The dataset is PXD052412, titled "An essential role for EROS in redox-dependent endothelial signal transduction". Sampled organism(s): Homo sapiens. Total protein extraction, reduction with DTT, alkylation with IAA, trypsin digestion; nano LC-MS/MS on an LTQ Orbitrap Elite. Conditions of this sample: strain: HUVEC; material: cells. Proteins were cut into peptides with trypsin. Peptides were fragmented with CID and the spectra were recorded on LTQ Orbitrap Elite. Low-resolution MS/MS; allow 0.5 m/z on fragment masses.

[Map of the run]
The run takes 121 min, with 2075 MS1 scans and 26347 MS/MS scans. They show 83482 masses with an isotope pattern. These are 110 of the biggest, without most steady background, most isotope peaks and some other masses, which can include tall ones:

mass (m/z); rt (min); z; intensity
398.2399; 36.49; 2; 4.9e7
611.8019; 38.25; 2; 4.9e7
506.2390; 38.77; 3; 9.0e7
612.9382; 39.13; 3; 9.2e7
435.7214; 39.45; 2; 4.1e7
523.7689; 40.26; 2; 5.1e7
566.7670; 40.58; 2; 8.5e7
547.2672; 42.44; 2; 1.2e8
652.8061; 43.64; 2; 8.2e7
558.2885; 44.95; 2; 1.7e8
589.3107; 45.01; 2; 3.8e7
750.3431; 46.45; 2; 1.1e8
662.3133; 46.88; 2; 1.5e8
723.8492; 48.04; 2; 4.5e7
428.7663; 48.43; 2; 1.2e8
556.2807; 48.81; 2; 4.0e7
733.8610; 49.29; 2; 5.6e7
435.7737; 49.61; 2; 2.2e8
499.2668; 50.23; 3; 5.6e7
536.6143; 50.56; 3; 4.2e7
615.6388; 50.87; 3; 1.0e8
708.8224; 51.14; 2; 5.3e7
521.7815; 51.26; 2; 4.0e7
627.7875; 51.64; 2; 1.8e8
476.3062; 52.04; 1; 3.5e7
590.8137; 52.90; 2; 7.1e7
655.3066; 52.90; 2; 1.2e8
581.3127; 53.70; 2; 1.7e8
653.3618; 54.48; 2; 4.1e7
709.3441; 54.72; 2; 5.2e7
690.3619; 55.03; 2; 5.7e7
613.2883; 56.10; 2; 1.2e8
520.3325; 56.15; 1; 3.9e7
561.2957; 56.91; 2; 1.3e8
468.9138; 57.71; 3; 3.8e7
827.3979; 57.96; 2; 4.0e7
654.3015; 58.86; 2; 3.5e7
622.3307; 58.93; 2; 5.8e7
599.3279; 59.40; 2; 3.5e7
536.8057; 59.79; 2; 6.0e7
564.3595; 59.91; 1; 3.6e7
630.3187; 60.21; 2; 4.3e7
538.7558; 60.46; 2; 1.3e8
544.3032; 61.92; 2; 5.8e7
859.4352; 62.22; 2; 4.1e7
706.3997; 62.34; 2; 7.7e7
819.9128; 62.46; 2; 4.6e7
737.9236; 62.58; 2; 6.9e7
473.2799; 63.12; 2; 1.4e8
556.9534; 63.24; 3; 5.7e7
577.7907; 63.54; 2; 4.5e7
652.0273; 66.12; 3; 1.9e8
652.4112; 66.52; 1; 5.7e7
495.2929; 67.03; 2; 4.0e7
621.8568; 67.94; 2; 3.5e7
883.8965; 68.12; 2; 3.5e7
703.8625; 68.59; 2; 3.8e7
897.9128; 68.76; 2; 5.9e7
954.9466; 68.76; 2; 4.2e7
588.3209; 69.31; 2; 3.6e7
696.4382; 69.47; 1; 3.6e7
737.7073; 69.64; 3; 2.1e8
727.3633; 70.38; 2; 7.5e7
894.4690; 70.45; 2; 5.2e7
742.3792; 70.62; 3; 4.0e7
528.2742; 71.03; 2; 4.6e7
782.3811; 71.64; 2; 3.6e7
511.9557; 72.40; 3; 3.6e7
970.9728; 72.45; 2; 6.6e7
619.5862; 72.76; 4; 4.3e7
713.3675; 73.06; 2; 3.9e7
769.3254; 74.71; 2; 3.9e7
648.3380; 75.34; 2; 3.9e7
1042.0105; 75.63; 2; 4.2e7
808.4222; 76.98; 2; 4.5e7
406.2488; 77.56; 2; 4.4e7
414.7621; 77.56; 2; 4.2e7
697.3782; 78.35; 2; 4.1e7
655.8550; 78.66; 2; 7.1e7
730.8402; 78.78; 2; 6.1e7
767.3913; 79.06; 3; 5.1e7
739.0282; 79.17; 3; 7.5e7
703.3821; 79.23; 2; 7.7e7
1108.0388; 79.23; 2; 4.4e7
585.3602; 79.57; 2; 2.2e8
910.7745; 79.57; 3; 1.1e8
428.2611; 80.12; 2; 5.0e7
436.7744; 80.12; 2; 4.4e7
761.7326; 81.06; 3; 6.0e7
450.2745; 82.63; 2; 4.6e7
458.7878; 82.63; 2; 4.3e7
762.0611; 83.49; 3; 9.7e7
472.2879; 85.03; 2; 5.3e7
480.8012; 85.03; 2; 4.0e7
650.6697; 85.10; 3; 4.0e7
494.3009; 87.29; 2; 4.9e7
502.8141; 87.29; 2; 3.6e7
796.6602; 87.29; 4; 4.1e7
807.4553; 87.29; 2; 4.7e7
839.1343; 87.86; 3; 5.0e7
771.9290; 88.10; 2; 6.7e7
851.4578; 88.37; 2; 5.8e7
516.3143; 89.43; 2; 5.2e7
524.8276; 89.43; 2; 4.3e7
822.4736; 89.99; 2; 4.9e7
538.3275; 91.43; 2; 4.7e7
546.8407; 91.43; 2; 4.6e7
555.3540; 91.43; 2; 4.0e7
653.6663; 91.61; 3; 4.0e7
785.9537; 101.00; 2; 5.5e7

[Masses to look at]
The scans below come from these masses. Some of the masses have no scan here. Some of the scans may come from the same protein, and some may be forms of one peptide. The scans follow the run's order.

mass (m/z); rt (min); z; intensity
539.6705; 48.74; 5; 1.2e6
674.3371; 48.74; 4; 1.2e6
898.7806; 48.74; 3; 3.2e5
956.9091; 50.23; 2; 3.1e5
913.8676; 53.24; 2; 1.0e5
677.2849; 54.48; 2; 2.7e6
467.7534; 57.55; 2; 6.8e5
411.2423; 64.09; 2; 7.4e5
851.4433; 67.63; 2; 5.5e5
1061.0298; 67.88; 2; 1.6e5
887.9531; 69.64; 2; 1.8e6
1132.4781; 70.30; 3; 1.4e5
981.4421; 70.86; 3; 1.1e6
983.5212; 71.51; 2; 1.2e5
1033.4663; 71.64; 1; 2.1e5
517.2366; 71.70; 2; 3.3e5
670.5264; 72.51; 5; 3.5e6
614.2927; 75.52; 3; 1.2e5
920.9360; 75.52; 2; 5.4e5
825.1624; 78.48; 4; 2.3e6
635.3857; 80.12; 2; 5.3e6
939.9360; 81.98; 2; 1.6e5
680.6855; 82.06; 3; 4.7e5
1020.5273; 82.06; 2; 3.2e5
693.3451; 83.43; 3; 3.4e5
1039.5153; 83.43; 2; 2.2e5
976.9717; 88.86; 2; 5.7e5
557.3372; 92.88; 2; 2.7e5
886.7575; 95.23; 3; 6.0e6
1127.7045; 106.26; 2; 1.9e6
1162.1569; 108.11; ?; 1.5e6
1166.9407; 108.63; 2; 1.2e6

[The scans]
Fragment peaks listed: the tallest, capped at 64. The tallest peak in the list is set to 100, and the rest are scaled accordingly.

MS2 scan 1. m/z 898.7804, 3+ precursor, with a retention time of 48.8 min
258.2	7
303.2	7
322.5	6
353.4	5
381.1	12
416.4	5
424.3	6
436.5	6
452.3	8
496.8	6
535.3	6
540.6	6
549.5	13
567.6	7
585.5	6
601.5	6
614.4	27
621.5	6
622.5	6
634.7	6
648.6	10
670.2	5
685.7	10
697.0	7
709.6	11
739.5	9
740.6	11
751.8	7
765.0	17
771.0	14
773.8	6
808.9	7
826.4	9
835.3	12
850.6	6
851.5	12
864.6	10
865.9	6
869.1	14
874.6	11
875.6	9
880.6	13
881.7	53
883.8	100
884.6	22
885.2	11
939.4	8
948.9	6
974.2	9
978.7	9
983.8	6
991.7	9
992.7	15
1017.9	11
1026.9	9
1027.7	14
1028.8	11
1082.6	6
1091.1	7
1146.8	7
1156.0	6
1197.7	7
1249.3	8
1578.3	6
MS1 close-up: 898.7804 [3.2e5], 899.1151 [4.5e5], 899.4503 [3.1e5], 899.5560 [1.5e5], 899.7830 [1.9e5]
Best match: VTALEQASEPPRPAEHLEPSHDAGR
Assignment confidence: 90%
From: Multimerin-2 (MMRN2, Q9H8L6)
Peaks accounted for: 303.2 [y3]; 614.4 [a6]; 739.5 [y7]; 771.0 [y21^3+]; 865.9 [y24^3+]; 874.6 [y16-H2O^2+]; 883.8 [y16^2+]; 939.4 [y17-NH3^2+ or y17-H2O^2+]; 978.7 [b18^2+]; 991.7 [y18^2+]; 1017.9 [b19-H2O^2+ or y19-H2O^2+]; 1026.9 [y19^2+ or b19^2+]; 1091.1 [y20^2+]

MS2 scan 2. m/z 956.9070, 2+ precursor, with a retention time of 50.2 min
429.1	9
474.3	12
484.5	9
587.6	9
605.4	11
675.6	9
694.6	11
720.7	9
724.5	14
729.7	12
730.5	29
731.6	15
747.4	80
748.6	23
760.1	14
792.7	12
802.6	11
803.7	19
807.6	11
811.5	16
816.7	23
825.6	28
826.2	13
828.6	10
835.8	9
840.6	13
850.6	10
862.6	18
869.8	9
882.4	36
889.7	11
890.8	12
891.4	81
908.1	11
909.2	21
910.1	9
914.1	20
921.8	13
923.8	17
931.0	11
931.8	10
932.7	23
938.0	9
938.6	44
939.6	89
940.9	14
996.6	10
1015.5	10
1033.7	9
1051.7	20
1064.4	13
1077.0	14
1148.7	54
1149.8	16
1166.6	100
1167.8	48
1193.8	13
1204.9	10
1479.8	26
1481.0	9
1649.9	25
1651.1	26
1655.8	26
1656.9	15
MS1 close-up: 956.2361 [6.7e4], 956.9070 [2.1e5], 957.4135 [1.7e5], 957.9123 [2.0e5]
Best match: EKPSYDTETDPSEGLMN
Assignment confidence: 99%
From: Calcyclin-binding protein (CACYBP, Q9HB71)
Peaks accounted for: 605.4 [b5]; 730.5 [y7-NH3]; 731.6 [y7-NH3 iso1]; 747.4 [y7]; 748.6 [y7 iso1]; 862.6 [y8]; 1033.7 [b9-H2O]; 1051.7 [b9]; 1148.7 [b10-H2O]; 1149.8 [b10-H2O iso1]; 1166.6 [b10]; 1167.8 [b10 iso1]; 1193.8 [y11]; 1479.8 [b13]; 1481.0 [b13 iso1]; 1649.9 [b15]; 1651.1 [b15 iso1]; 1655.8 [y15]; 1656.9 [y15 iso1]

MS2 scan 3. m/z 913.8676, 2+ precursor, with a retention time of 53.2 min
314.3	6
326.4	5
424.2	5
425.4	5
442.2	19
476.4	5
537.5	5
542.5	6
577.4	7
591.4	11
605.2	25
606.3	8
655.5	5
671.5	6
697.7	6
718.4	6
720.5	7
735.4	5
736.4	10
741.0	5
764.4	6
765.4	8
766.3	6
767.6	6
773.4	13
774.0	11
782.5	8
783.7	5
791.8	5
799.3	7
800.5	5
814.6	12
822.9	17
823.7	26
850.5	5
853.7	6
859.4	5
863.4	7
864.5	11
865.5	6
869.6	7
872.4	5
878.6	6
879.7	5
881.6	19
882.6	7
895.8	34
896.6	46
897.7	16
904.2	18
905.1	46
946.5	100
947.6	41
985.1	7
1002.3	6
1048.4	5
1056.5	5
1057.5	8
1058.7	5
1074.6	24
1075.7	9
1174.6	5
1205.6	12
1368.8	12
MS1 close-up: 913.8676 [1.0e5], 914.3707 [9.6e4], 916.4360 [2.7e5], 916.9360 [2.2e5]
Best match: QTNDYMQPEEDWDR
Assignment confidence: 99%
From: Alpha-actinin-1 (ACTN1, P12814)
Peaks accounted for: 326.4 [b3-H2O]; 442.2 [b4-NH3]; 476.4 [y3]; 591.4 [y4]; 605.2 [b5-NH3]; 606.3 [b5-NH3 iso1]; 720.5 [y5]; 735.4 [b6-H2O]; 736.4 [b6-NH3]; 863.4 [b7-H2O]; 864.5 [b7-NH3]; 865.5 [b7-NH3 iso1]; 881.6 [b7]; 882.6 [b7 iso1]; 905.1 [prec-H2O^2+]; 946.5 [y7]; 947.6 [y7 iso1]; 1056.5 [y8-H2O]; 1057.5 [y8-NH3]; 1058.7 [y8-NH3 iso1]; 1074.6 [y8]; 1075.7 [y8 iso1]; 1205.6 [y9]; 1368.8 [y10]

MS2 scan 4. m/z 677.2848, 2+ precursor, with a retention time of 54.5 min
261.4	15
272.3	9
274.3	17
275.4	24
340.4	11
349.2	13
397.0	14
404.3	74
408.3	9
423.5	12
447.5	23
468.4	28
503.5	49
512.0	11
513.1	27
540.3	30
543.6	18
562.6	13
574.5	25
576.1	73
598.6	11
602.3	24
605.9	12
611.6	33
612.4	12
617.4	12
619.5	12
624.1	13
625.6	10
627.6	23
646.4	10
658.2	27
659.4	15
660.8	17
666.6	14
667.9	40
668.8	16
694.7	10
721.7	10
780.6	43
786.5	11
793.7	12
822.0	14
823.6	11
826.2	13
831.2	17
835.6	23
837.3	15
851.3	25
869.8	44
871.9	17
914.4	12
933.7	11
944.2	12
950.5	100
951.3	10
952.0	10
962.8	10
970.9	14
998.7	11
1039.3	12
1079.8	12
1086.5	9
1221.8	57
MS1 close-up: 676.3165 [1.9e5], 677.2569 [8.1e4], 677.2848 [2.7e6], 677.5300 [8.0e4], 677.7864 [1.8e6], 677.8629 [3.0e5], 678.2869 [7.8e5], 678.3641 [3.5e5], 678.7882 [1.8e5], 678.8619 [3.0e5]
Best match: EMEENFAVEAAN
Assignment confidence: 99%
From: Vimentin (VIM, P08670)
Peaks accounted for: 261.4 [b2]; 275.4 [y3]; 404.3 [y4]; 503.5 [y5]; 574.5 [y6]; 667.9 [prec-H2O^2+]; 721.7 [y7]; 780.6 [b6]; 835.6 [y8]; 950.5 [b8]; 1221.8 [b11]

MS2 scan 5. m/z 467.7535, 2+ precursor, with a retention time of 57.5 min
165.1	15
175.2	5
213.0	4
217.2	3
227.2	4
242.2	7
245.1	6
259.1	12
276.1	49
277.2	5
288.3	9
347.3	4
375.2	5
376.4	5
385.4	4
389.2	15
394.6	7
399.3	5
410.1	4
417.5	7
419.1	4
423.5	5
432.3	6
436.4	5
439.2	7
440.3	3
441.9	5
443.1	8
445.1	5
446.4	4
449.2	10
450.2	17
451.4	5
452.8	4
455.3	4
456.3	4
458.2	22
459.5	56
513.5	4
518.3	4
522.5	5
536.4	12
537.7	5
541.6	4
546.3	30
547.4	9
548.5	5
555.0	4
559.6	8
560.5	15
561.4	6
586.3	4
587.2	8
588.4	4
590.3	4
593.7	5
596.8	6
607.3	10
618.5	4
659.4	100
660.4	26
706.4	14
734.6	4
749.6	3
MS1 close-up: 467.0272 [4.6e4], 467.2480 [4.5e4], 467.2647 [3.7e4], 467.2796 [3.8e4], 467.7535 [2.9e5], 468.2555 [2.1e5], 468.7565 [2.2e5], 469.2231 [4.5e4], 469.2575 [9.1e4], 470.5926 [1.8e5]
Best match: FQLEELR
Assignment confidence: 85%
Not ruled out: something unlisted (prob. 15%)
From: Ataxin-2-like protein (ATXN2L, Q8WWM7)
Peaks accounted for: 175.2 [y1]; 259.1 [b2-NH3]; 276.1 [b2]; 288.3 [y2]; 389.2 [b3]; 399.3 [y3-H2O]; 518.3 [b4]; 546.3 [y4]; 547.4 [y4 iso1]; 659.4 [y5]; 660.4 [y5 iso1]

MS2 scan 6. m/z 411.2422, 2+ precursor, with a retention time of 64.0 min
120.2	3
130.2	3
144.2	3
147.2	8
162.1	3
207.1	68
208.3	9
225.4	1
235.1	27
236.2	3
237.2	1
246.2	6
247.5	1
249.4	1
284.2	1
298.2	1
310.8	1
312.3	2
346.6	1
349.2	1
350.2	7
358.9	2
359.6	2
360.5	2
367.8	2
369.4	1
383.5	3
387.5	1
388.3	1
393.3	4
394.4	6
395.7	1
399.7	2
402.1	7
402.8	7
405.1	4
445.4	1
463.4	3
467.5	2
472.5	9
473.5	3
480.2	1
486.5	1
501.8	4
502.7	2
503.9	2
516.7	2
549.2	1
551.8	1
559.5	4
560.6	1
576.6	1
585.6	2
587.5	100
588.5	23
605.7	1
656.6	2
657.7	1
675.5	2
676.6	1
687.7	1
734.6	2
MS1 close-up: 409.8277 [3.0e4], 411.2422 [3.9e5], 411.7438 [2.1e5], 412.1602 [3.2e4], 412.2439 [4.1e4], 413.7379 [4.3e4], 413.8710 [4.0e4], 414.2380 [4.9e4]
Best match: SFDLLVK
Assignment confidence: 99%
From: Calcyclin-binding protein (CACYBP, Q9HB71)
Peaks accounted for: 120.2 [immonium F]; 130.2 [y1-NH3]; 147.2 [y1]; 207.1 [a2]; 235.1 [b2]; 246.2 [y2]; 350.2 [b3]; 463.4 [b4]; 472.5 [y4]; 473.5 [y4 iso1]; 587.5 [y5]; 588.5 [y5 iso1]; 734.6 [y6]

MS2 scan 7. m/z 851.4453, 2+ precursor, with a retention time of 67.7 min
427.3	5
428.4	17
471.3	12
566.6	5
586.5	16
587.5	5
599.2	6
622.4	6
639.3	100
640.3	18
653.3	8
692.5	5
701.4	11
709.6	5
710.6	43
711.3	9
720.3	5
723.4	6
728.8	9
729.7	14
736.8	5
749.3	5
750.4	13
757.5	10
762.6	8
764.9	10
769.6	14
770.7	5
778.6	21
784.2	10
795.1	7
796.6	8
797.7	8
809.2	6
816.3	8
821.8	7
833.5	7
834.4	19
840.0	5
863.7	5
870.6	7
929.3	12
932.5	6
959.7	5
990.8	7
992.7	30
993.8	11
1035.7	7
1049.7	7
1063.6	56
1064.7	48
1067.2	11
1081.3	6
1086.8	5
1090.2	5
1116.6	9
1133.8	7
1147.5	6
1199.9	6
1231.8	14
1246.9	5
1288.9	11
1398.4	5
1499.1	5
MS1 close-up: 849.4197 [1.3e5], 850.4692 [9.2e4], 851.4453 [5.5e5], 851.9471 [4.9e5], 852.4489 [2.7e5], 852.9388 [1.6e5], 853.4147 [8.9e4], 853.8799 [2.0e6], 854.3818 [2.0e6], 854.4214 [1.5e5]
Best match: LTHVDSPLEAPAGPLGQ
Assignment confidence: 99%
From: Extended synaptotagmin-1 (ESYT1, Q9BSJ8)
Peaks accounted for: 471.3 [y5]; 622.4 [y7-NH3]; 639.3 [y7]; 640.3 [y7 iso1]; 653.3 [b6]; 692.5 [y8-H2O]; 710.6 [y8]; 750.4 [b7]; 778.6 [b16^2+]; 795.1 [y16^2+]; 863.7 [b8]; 992.7 [b9]; 993.8 [b9 iso1]; 1035.7 [a10]; 1049.7 [y11]; 1063.6 [b10]; 1231.8 [b12]; 1288.9 [b13]; 1499.1 [b15]

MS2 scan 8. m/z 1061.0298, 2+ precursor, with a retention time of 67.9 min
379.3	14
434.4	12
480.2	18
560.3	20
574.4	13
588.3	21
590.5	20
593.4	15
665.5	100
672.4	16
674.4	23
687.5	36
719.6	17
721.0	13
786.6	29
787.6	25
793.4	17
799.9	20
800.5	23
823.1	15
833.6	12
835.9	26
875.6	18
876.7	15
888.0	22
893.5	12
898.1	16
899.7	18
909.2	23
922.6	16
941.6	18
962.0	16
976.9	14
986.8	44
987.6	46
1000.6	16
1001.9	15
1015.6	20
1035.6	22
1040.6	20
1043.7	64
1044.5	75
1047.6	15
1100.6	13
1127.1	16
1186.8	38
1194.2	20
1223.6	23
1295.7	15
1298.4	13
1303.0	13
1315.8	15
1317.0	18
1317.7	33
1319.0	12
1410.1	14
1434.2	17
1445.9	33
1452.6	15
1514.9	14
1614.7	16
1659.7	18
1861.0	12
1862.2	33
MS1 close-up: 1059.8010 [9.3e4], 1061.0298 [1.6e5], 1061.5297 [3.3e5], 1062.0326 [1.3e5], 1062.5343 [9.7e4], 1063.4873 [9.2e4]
Best match: FLSGGQSEEEASINLNAINK
Assignment confidence: 99%
From: Fructose-bisphosphate aldolase A (ALDOA, P04075)
Peaks accounted for: 434.4 [a5]; 590.5 [b6]; 672.4 [y6]; 786.6 [y7]; 899.7 [y8]; 986.8 [y9]; 987.6 [y19^2+]; 1047.6 [b10-NH3]; 1186.8 [y11]; 1315.8 [y12]; 1317.7 [b13-H2O]; 1514.9 [y14-NH3]; 1659.7 [y15 or b16-NH3]; 1861.0 [y18 or b18]

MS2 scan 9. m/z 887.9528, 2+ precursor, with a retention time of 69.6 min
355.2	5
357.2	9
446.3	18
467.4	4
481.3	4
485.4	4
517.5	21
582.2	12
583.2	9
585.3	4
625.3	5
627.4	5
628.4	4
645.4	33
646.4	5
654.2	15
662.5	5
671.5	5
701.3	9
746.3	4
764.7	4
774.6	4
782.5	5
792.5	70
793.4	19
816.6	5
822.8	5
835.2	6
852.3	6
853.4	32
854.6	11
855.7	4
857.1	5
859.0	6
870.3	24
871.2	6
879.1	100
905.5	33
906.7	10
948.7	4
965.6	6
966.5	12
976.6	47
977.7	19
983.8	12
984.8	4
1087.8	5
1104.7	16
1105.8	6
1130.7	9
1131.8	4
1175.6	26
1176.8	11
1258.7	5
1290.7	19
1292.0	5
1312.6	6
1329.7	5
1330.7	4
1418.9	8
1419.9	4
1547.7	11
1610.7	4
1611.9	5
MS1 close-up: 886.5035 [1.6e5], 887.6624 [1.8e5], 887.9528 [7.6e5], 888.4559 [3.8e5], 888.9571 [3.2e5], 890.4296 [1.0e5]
Best match: QVEQDAQALFQAGELK
Assignment confidence: 99%
From: Annexin A5 (ANXA5, P08758)
Peaks accounted for: 357.2 [b3]; 446.3 [y4]; 467.4 [b4-H2O]; 485.4 [b4]; 517.5 [y5]; 582.2 [b5-H2O]; 627.4 [y6-H2O]; 645.4 [y6]; 646.4 [y6 iso1]; 654.2 [b6-NH3]; 792.5 [y7]; 793.4 [y7 iso1]; 852.3 [b8-H2O]; 853.4 [b8-NH3]; 870.3 [b8]; 871.2 [b8 iso1]; 879.1 [prec-H2O^2+]; 905.5 [y8]; 965.6 [b9-H2O]; 966.5 [b9-NH3]; 976.6 [y9]; 977.7 [y9 iso1]; 1104.7 [y10]; 1105.8 [y10 iso1]; 1130.7 [b10]; 1131.8 [b10 iso1]; 1175.6 [y11]; 1258.7 [b11]; 1290.7 [y12]; 1329.7 [b12]; 1330.7 [b12 iso1]; 1418.9 [y13]; 1419.9 [y13 iso1]; 1547.7 [y14]; 1610.7 [b15-H2O]; 1611.9 [b15-NH3]

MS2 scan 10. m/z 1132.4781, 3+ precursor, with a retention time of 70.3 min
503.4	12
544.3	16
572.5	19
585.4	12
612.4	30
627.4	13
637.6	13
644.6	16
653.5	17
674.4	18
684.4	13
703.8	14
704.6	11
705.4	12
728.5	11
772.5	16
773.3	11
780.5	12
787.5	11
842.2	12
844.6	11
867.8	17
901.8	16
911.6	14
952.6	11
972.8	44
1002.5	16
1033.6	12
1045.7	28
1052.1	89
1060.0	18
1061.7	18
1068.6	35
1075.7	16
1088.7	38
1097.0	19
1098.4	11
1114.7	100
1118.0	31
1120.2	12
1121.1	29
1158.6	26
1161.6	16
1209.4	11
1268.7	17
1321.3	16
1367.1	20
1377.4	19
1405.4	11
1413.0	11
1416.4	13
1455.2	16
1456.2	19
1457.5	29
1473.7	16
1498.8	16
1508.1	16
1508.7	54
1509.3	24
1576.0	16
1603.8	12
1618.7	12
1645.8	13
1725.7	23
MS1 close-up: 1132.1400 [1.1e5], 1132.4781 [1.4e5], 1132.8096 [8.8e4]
Best match: IEHTYTGGVDSDLGEAMSDCDPDGPLMCHTTK
Assignment confidence: 90%
From: 116 kDa U5 small nuclear ribonucleoprotein component (EFTUD2, Q15029)
Peaks accounted for: 911.6 [y17^2+]; 972.8 [y28^3+]; 1052.1 [y30^3+ or y20-H2O^2+]; 1118.0 [y21^2+]; 1508.7 [y29^2+]; 1645.8 [b16]

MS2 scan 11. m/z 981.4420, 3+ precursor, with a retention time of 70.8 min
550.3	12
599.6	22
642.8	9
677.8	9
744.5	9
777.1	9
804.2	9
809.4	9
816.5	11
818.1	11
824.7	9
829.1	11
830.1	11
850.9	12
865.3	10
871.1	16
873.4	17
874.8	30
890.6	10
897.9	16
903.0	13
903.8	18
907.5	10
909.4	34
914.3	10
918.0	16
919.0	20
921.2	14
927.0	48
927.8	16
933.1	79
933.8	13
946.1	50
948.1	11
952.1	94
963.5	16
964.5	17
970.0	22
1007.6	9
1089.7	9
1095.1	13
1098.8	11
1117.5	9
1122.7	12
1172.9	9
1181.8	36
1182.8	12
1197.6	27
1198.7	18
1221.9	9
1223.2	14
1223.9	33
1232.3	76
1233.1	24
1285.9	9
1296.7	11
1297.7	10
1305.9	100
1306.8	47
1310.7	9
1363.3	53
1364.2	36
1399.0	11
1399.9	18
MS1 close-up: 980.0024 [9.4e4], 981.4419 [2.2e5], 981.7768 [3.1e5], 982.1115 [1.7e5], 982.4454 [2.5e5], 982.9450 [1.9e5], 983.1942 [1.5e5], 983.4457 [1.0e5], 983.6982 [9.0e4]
Best match: GILGYTEHQVVSSDFNSDTHSSTFDAGA
Assignment confidence: 90%
From: Glyceraldehyde-3-phosphate dehydrogenase (GAPDH, P04406)
Peaks accounted for: 599.6 [b11^2+]; 642.8 [b12^2+]; 873.4 [y17^2+]; 874.8 [b16^2+]; 918.0 [b17^2+]; 933.1 [b26^3+]; 952.1 [b27^3+]; 1181.8 [b22^2+]; 1197.6 [b11]; 1198.7 [b11 iso1]; 1223.2 [b23-H2O^2+]; 1232.3 [b23^2+]; 1296.7 [b24-H2O^2+]; 1305.9 [b24^2+]; 1363.3 [b25^2+]; 1399.0 [b26^2+]

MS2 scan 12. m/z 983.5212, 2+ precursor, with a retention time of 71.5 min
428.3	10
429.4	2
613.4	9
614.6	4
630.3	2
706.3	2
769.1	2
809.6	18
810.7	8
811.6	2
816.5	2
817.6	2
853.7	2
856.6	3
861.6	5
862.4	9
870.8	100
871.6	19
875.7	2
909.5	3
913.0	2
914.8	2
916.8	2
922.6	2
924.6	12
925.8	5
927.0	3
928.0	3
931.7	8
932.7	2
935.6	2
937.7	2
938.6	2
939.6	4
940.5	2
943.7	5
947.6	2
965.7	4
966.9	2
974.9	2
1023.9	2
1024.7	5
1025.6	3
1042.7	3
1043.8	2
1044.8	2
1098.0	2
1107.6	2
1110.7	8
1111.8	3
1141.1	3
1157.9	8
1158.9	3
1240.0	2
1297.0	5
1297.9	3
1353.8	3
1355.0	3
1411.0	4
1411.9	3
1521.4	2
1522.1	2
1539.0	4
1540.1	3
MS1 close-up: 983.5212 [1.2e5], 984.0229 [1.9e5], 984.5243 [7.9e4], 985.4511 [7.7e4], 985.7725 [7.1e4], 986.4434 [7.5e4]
Best match: ILPTMNGESVDPVGQPALK
Assignment confidence: 99%
From: Activator of 90 kDa heat shock protein ATPase homolog 1 (AHSA1, O95433)
Peaks accounted for: 428.3 [y4]; 429.4 [y4 iso1]; 613.4 [y6]; 614.6 [y6 iso1]; 809.6 [y8]; 810.7 [y8 iso1]; 856.6 [b8]; 870.8 [y17^2+]; 924.6 [y9]; 943.7 [b9]; 1024.7 [b10-H2O]; 1042.7 [b10]; 1043.8 [b10 iso1]; 1110.7 [y11]; 1111.8 [y11 iso1]; 1157.9 [b11]; 1158.9 [b11 iso1]; 1240.0 [y12]; 1297.0 [y13]; 1297.9 [y13 iso1]; 1353.8 [b13]; 1355.0 [b13 iso1]; 1539.0 [b15]; 1540.1 [b15 iso1]

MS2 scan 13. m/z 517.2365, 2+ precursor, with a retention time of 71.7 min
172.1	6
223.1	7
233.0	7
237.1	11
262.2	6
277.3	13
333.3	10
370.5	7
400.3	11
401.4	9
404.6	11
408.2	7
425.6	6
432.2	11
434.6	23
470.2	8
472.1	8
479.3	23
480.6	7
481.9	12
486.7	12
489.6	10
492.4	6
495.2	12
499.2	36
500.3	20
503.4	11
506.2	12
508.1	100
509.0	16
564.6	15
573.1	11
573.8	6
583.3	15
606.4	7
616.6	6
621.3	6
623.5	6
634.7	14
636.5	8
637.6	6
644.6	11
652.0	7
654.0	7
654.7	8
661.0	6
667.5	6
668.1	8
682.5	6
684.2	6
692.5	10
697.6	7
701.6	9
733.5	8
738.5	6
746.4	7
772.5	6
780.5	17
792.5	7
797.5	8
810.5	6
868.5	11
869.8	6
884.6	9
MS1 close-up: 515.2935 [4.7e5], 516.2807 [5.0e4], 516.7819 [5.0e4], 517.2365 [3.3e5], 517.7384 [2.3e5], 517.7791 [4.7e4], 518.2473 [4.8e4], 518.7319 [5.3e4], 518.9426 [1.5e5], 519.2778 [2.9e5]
Best match: NFATSLYSM
Assignment confidence: 95%
From: Annexin A5 (ANXA5, P08758)
Peaks accounted for: 237.1 [y2]; 262.2 [b2]; 333.3 [b3]; 400.3 [y3]; 503.4 [b5-H2O]; 508.1 [prec-H2O^2+]; 701.6 [y6]; 772.5 [y7]; 780.5 [b7-NH3]; 797.5 [b7]; 884.6 [b8]

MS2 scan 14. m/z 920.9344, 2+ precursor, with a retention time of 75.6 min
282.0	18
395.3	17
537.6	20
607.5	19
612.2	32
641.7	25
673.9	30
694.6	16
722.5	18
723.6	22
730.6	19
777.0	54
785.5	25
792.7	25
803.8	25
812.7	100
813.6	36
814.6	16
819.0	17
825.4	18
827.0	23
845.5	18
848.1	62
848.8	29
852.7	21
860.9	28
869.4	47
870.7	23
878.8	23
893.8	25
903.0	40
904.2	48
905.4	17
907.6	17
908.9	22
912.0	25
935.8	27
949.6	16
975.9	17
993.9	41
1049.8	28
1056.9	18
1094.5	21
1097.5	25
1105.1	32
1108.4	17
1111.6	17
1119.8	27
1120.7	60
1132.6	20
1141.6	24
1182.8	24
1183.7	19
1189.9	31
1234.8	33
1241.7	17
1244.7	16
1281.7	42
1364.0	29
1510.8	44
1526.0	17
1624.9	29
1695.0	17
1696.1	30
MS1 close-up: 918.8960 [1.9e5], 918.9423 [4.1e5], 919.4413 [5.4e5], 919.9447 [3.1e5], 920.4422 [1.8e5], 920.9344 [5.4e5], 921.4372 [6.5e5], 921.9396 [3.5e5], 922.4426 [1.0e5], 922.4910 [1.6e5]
Best match: ASYGVEDPEYAVTQLAQ
Assignment confidence: 99%
From: Stomatin-like protein 2, mitochondrial (STOML2, Q9UJZ1)
Peaks accounted for: 607.5 [b6]; 722.5 [b7]; 730.6 [y7]; 912.0 [prec-H2O^2+]; 1111.6 [b10]; 1119.8 [y10]; 1234.8 [y11]; 1281.7 [b12]; 1510.8 [b14]; 1695.0 [b16]

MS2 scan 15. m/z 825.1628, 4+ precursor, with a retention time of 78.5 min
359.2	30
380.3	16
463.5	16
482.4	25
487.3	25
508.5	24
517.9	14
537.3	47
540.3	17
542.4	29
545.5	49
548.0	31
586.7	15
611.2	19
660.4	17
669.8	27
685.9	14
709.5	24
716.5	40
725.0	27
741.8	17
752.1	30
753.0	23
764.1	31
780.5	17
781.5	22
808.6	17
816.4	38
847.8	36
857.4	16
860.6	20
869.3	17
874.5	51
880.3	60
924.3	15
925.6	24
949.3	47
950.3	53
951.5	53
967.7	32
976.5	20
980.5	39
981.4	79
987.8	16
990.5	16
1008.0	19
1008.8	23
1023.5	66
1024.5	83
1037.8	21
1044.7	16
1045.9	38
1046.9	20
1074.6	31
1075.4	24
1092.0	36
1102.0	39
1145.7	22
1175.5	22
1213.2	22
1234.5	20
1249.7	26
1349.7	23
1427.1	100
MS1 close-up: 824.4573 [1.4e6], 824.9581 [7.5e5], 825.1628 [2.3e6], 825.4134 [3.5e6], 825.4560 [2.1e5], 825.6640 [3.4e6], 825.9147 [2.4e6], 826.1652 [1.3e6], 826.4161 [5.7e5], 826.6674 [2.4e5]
Best match: LHEEEIQELQAQIQEQHVQIDVDVSKPD
Assignment confidence: 99%
From: Vimentin (VIM, P08670)
Peaks accounted for: 359.2 [y3]; 380.3 [b3]; 537.3 [y14^3+]; 545.5 [y5]; 660.4 [y6]; 725.0 [b12^2+]; 781.5 [b13^2+]; 857.4 [y8-NH3]; 869.3 [y15^2+]; 874.5 [y8]; 880.3 [b22^3+]; 925.6 [y16^2+]; 951.5 [b24^3+]; 990.5 [b8-H2O]; 1023.5 [b26^3+]; 1092.0 [b18^2+]; 1145.7 [y20^2+]; 1249.7 [b10]; 1427.1 [b24^2+]

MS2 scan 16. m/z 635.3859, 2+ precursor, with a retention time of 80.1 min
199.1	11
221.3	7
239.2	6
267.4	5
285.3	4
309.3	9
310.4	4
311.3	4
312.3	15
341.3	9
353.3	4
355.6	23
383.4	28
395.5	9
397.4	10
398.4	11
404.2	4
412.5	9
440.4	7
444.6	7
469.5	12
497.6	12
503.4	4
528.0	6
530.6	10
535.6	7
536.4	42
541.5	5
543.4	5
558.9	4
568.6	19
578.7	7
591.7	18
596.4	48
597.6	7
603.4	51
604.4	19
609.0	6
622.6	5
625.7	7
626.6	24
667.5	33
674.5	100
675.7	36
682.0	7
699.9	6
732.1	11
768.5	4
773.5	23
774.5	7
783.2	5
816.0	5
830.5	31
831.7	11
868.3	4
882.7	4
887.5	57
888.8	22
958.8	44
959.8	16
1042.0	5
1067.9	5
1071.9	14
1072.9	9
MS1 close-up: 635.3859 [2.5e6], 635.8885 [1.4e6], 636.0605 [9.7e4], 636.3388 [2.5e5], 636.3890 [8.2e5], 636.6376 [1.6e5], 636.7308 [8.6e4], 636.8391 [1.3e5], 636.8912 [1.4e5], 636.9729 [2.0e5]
Best match: VVLAGGVAPALFR
Assignment confidence: 99%
From: Fermitin family homolog 3 (FERMT3, Q86UX7)
Peaks accounted for: 199.1 [b2]; 312.3 [b3]; 383.4 [b4]; 440.4 [b5]; 536.4 [y11^2+]; 596.4 [b7]; 597.6 [b7 iso1]; 603.4 [y5]; 604.4 [y5 iso1]; 626.6 [prec-H2O^2+]; 667.5 [b8]; 674.5 [y6]; 773.5 [y7]; 774.5 [y7 iso1]; 830.5 [y8]; 831.7 [y8 iso1]; 887.5 [y9]; 958.8 [y10]; 959.8 [y10 iso1]; 1071.9 [y11]; 1072.9 [y11 iso1]

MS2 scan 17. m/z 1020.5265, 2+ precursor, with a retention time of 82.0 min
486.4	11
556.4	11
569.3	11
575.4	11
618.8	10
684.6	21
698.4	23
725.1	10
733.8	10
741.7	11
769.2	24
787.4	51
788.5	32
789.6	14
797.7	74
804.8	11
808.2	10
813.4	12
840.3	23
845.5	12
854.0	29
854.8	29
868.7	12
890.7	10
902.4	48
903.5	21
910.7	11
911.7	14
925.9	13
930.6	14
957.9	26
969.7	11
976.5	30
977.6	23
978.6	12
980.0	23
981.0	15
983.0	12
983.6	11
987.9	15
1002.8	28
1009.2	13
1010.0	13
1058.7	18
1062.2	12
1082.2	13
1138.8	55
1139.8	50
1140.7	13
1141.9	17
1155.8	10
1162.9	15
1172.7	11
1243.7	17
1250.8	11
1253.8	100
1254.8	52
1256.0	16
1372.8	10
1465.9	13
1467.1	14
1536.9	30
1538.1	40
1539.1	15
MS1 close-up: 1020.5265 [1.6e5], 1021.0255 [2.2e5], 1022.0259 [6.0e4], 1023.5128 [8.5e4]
Best match: MLVVLLQANRDPDAGIDEA
Assignment confidence: 99%
From: Annexin A5 (ANXA5, P08758)
Peaks accounted for: 556.4 [b5]; 575.4 [y6]; 787.4 [y8]; 788.5 [y8 iso1]; 797.7 [b7 or b15^2+]; 868.7 [b8]; 902.4 [y9]; 903.5 [y9 iso1]; 911.7 [b17^2+]; 1058.7 [y10]; 1138.8 [b10]; 1139.8 [b10 iso1]; 1172.7 [y11]; 1243.7 [y12]; 1253.8 [b11]; 1254.8 [b11 iso1]; 1465.9 [b13]; 1467.1 [b13 iso1]; 1536.9 [b14]

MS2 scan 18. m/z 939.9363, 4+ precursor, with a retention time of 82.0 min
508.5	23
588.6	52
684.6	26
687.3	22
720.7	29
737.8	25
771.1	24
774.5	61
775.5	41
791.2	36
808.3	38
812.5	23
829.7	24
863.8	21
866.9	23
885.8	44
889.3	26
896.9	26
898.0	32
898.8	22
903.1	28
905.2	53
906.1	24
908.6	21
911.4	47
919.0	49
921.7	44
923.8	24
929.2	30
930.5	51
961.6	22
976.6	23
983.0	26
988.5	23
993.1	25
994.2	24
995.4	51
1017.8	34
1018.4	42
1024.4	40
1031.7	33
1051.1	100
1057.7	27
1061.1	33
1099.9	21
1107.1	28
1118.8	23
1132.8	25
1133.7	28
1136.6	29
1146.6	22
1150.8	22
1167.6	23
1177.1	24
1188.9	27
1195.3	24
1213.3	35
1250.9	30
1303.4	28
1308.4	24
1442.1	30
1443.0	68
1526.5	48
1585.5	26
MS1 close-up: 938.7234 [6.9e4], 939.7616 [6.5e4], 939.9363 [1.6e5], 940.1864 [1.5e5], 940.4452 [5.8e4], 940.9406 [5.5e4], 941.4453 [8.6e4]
Best match: SVPEIHEQLVTYDEEGGGEMDTTSYDVSVLNSVR picked at isotope +1
Assignment confidence: 85%
Not ruled out: SVPEIHEQ[Deamidated]LVTYDEEGGGEMDTTSYDVSVLNSVR (prob. 5%)
Deamidation and a 13C precursor both add about 1 Da.
From: Cadherin-5 (CDH5, P33151)
Peaks accounted for (best match): 588.6 [y5]; 687.3 [y6]; 774.5 [y7]; 885.8 [b15^2+]; 908.6 [y16^2+]; 988.5 [y9]; 1132.8 [b10]; 1133.7 [y10-H2O]; 1303.4 [b24^2+]; 1442.1 [b26^2+]

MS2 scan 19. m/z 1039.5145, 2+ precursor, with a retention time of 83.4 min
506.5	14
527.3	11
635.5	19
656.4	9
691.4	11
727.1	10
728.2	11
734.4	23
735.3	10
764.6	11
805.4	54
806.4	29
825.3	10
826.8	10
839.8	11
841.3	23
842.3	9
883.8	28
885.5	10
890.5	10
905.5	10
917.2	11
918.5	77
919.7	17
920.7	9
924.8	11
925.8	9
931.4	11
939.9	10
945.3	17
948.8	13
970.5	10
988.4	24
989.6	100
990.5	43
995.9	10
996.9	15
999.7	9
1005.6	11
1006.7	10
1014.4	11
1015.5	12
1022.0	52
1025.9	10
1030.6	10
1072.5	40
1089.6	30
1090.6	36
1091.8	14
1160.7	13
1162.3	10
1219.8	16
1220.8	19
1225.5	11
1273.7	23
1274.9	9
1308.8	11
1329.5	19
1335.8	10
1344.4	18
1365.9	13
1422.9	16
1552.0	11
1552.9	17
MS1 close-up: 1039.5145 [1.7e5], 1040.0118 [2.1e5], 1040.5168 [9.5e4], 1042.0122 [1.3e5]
Best match: VVHAVEVALATFNAESNGSY
Assignment confidence: 99%
From: Alpha-2-HS-glycoprotein (AHSG, P12763, Bos taurus), a common contaminant
Peaks accounted for: 506.5 [b5]; 527.3 [y5]; 635.5 [b6]; 656.4 [y6]; 734.4 [b7]; 735.3 [b7 iso1]; 805.4 [b8]; 806.4 [b8 iso1]; 841.3 [y8]; 842.3 [y8 iso1]; 890.5 [a9]; 918.5 [b9]; 988.4 [y9]; 989.6 [b10]; 990.5 [b10 iso1]; 1030.6 [prec-H2O^2+]; 1072.5 [b11-H2O or y10-NH3]; 1089.6 [y10]; 1090.6 [b11]; 1160.7 [y11]; 1219.8 [b12-H2O]; 1273.7 [y12]; 1274.9 [y12 iso1]; 1344.4 [y13]; 1422.9 [b14]; 1552.0 [b15]

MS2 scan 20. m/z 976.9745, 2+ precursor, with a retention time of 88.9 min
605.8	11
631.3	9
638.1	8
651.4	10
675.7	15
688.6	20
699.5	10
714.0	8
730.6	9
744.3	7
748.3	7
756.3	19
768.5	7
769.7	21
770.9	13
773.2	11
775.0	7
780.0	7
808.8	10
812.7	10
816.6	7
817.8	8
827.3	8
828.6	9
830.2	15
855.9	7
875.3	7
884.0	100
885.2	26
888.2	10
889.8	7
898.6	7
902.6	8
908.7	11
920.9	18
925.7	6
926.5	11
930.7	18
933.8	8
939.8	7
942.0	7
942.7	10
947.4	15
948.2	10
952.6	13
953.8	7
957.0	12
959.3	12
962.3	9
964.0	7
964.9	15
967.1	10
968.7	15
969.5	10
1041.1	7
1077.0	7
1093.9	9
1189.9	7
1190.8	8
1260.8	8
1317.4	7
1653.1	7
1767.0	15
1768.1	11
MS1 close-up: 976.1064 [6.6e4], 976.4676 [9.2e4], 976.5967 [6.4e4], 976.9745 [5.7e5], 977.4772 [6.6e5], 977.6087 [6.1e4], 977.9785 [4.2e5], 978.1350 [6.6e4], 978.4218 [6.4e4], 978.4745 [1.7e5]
Best match: IPEIWEGHNIADYIDPA
Assignment confidence: 99%
From: GTP-binding protein 4 (GTPBP4, Q9BZE4)
Peaks accounted for: 688.6 [b12^2+]; 768.5 [b6]; 884.0 [b15^2+]; 1260.8 [b11]; 1767.0 [b15]; 1768.1 [b15 iso1]

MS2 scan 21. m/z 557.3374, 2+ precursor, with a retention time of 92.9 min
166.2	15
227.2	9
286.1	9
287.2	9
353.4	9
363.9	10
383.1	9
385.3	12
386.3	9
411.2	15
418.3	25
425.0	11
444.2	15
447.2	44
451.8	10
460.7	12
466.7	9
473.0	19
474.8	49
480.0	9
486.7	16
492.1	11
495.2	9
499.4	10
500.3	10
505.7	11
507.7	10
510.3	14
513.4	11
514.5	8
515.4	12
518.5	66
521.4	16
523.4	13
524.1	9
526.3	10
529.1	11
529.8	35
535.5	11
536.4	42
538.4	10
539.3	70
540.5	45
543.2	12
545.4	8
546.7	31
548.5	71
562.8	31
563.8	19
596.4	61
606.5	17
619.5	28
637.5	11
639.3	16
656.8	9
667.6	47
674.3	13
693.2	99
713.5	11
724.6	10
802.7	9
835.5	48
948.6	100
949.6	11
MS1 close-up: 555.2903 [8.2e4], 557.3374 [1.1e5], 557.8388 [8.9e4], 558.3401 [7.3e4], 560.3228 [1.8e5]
Relative to scan 16, the neutral mass is about 156.10 Da lighter. Recurring here: that scan's b7 and b8. Shifted by that mass: that scan's y5 to 447.2 (y4 here), y6 to 518.5 (y5 here), y8 to 674.3 (y7 here), y10 to 802.7 (y9 here).
Best match: VVLAGGVAPALF
Assignment confidence: 99%
From: Fermitin family homolog 3 (FERMT3, Q86UX7)
Peaks accounted for: 166.2 [y1]; 447.2 [y4]; 500.3 [y5-H2O]; 518.5 [y5]; 548.5 [prec-H2O^2+]; 596.4 [b7]; 667.6 [b8]; 674.3 [y7]; 802.7 [y9]; 835.5 [b10]; 948.6 [b11]; 949.6 [b11 iso1]

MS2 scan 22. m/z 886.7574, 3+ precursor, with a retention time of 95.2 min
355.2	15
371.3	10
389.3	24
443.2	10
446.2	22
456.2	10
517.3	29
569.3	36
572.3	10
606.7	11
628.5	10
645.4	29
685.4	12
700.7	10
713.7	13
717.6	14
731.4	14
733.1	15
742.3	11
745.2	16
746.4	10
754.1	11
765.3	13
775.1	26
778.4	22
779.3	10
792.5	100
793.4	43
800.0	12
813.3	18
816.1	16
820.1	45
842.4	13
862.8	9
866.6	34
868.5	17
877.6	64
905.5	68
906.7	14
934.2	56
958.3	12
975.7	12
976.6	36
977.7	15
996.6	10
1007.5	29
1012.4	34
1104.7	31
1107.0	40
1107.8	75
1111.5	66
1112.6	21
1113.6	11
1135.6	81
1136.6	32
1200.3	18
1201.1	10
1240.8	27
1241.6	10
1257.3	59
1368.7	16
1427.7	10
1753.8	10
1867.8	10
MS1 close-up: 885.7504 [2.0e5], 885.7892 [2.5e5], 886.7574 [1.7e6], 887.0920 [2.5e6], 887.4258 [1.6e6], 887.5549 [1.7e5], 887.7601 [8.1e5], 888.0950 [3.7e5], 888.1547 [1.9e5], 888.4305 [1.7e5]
Relative to scan 9, this peptide measures about 883.36 Da heavier. The peaks in common include scan 9's y4, y5, y6, y7, y8, y9 and y10. Moved by the same mass: scan 9's b4 to 1368.7 (b13 here), b8 to 1753.8 (b17 here).
Best match: DPDAGIDEAQVEQDAQALFQAGELK
Assignment confidence: 99%
From: Annexin A5 (ANXA5, P08758)
Peaks accounted for: 371.3 [y3-H2O]; 389.3 [y3]; 446.2 [y4]; 456.2 [b5]; 517.3 [y5]; 569.3 [b6]; 628.5 [y6-NH3]; 645.4 [y6]; 742.3 [b14^2+]; 792.5 [y7]; 793.4 [y7 iso1]; 813.3 [b8]; 868.5 [b17-H2O^2+]; 877.6 [b17^2+]; 905.5 [y8]; 934.2 [b18^2+]; 976.6 [y9]; 977.7 [y9 iso1]; 1007.5 [b19^2+]; 1012.4 [b10]; 1104.7 [y10]; 1107.0 [b21^2+]; 1111.5 [b11]; 1112.6 [b11 iso1]; 1135.6 [b22^2+]; 1200.3 [b23^2+]; 1368.7 [b13]; 1753.8 [b17]

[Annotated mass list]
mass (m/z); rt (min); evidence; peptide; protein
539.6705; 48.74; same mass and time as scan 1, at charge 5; VTALEQASEPPRPAEHLEPSHDAGR; MMRN2
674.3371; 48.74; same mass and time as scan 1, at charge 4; VTALEQASEPPRPAEHLEPSHDAGR; MMRN2
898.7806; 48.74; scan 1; VTALEQASEPPRPAEHLEPSHDAGR; MMRN2
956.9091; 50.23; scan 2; EKPSYDTETDPSEGLMN; CACYBP
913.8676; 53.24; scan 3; QTNDYMQPEEDWDR; ACTN1
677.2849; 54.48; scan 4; EMEENFAVEAAN; VIM
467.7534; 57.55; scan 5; FQLEELR; ATXN2L
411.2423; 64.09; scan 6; SFDLLVK; CACYBP
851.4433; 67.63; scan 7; LTHVDSPLEAPAGPLGQ; ESYT1
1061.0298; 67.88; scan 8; FLSGGQSEEEASINLNAINK; ALDOA
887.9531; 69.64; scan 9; QVEQDAQALFQAGELK; ANXA5
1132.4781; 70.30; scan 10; IEHTYTGGVDSDLGEAMSDCDPDGPLMCHTTK; EFTUD2
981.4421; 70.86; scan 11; GILGYTEHQVVSSDFNSDTHSSTFDAGA; GAPDH
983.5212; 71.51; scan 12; ILPTMNGESVDPVGQPALK; AHSA1
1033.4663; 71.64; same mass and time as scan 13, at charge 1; NFATSLYSM; ANXA5
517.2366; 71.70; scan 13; NFATSLYSM; ANXA5
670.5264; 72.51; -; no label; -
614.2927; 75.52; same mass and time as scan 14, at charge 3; ASYGVEDPEYAVTQLAQ; STOML2
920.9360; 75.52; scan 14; ASYGVEDPEYAVTQLAQ; STOML2
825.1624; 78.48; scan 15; LHEEEIQELQAQIQEQHVQIDVDVSKPD; VIM
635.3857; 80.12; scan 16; VVLAGGVAPALFR; FERMT3
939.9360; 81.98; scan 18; SVPEIHEQLVTYDEEGGGEMDTTSYDVSVLNSVR picked at isotope +1; CDH5
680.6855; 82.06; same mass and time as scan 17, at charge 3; MLVVLLQANRDPDAGIDEA; ANXA5
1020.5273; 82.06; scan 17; MLVVLLQANRDPDAGIDEA; ANXA5
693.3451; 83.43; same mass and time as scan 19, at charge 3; VVHAVEVALATFNAESNGSY; AHSG of Bos taurus, a contaminant
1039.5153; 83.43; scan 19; VVHAVEVALATFNAESNGSY; AHSG of Bos taurus, a contaminant
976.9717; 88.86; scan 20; IPEIWEGHNIADYIDPA; GTPBP4
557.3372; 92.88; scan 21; VVLAGGVAPALF; FERMT3
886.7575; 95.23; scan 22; DPDAGIDEAQVEQDAQALFQAGELK; ANXA5
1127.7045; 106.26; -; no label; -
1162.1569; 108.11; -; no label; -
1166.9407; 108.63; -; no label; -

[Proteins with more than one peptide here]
- Scans 2 and 6: 2 peptides of Calcyclin-binding protein (CACYBP, Q9HB71). These scans cover residues 112-118 and 177-193 of its 228 residues.
- Scans 4 and 15: 2 peptides of Vimentin (VIM, P08670). These scans cover residues 237-264 and 346-357 of its 466 residues.
- Scans 9, 13, 17 and 22: 4 peptides of Annexin A5 (ANXA5, P08758). These scans cover residues 152-186 and 291-299 of its 320 residues.
- Scans 16 and 21: 2 peptides of Fermitin family homolog 3 (FERMT3, Q86UX7). These scans cover residues 167-179 of its 667 residues.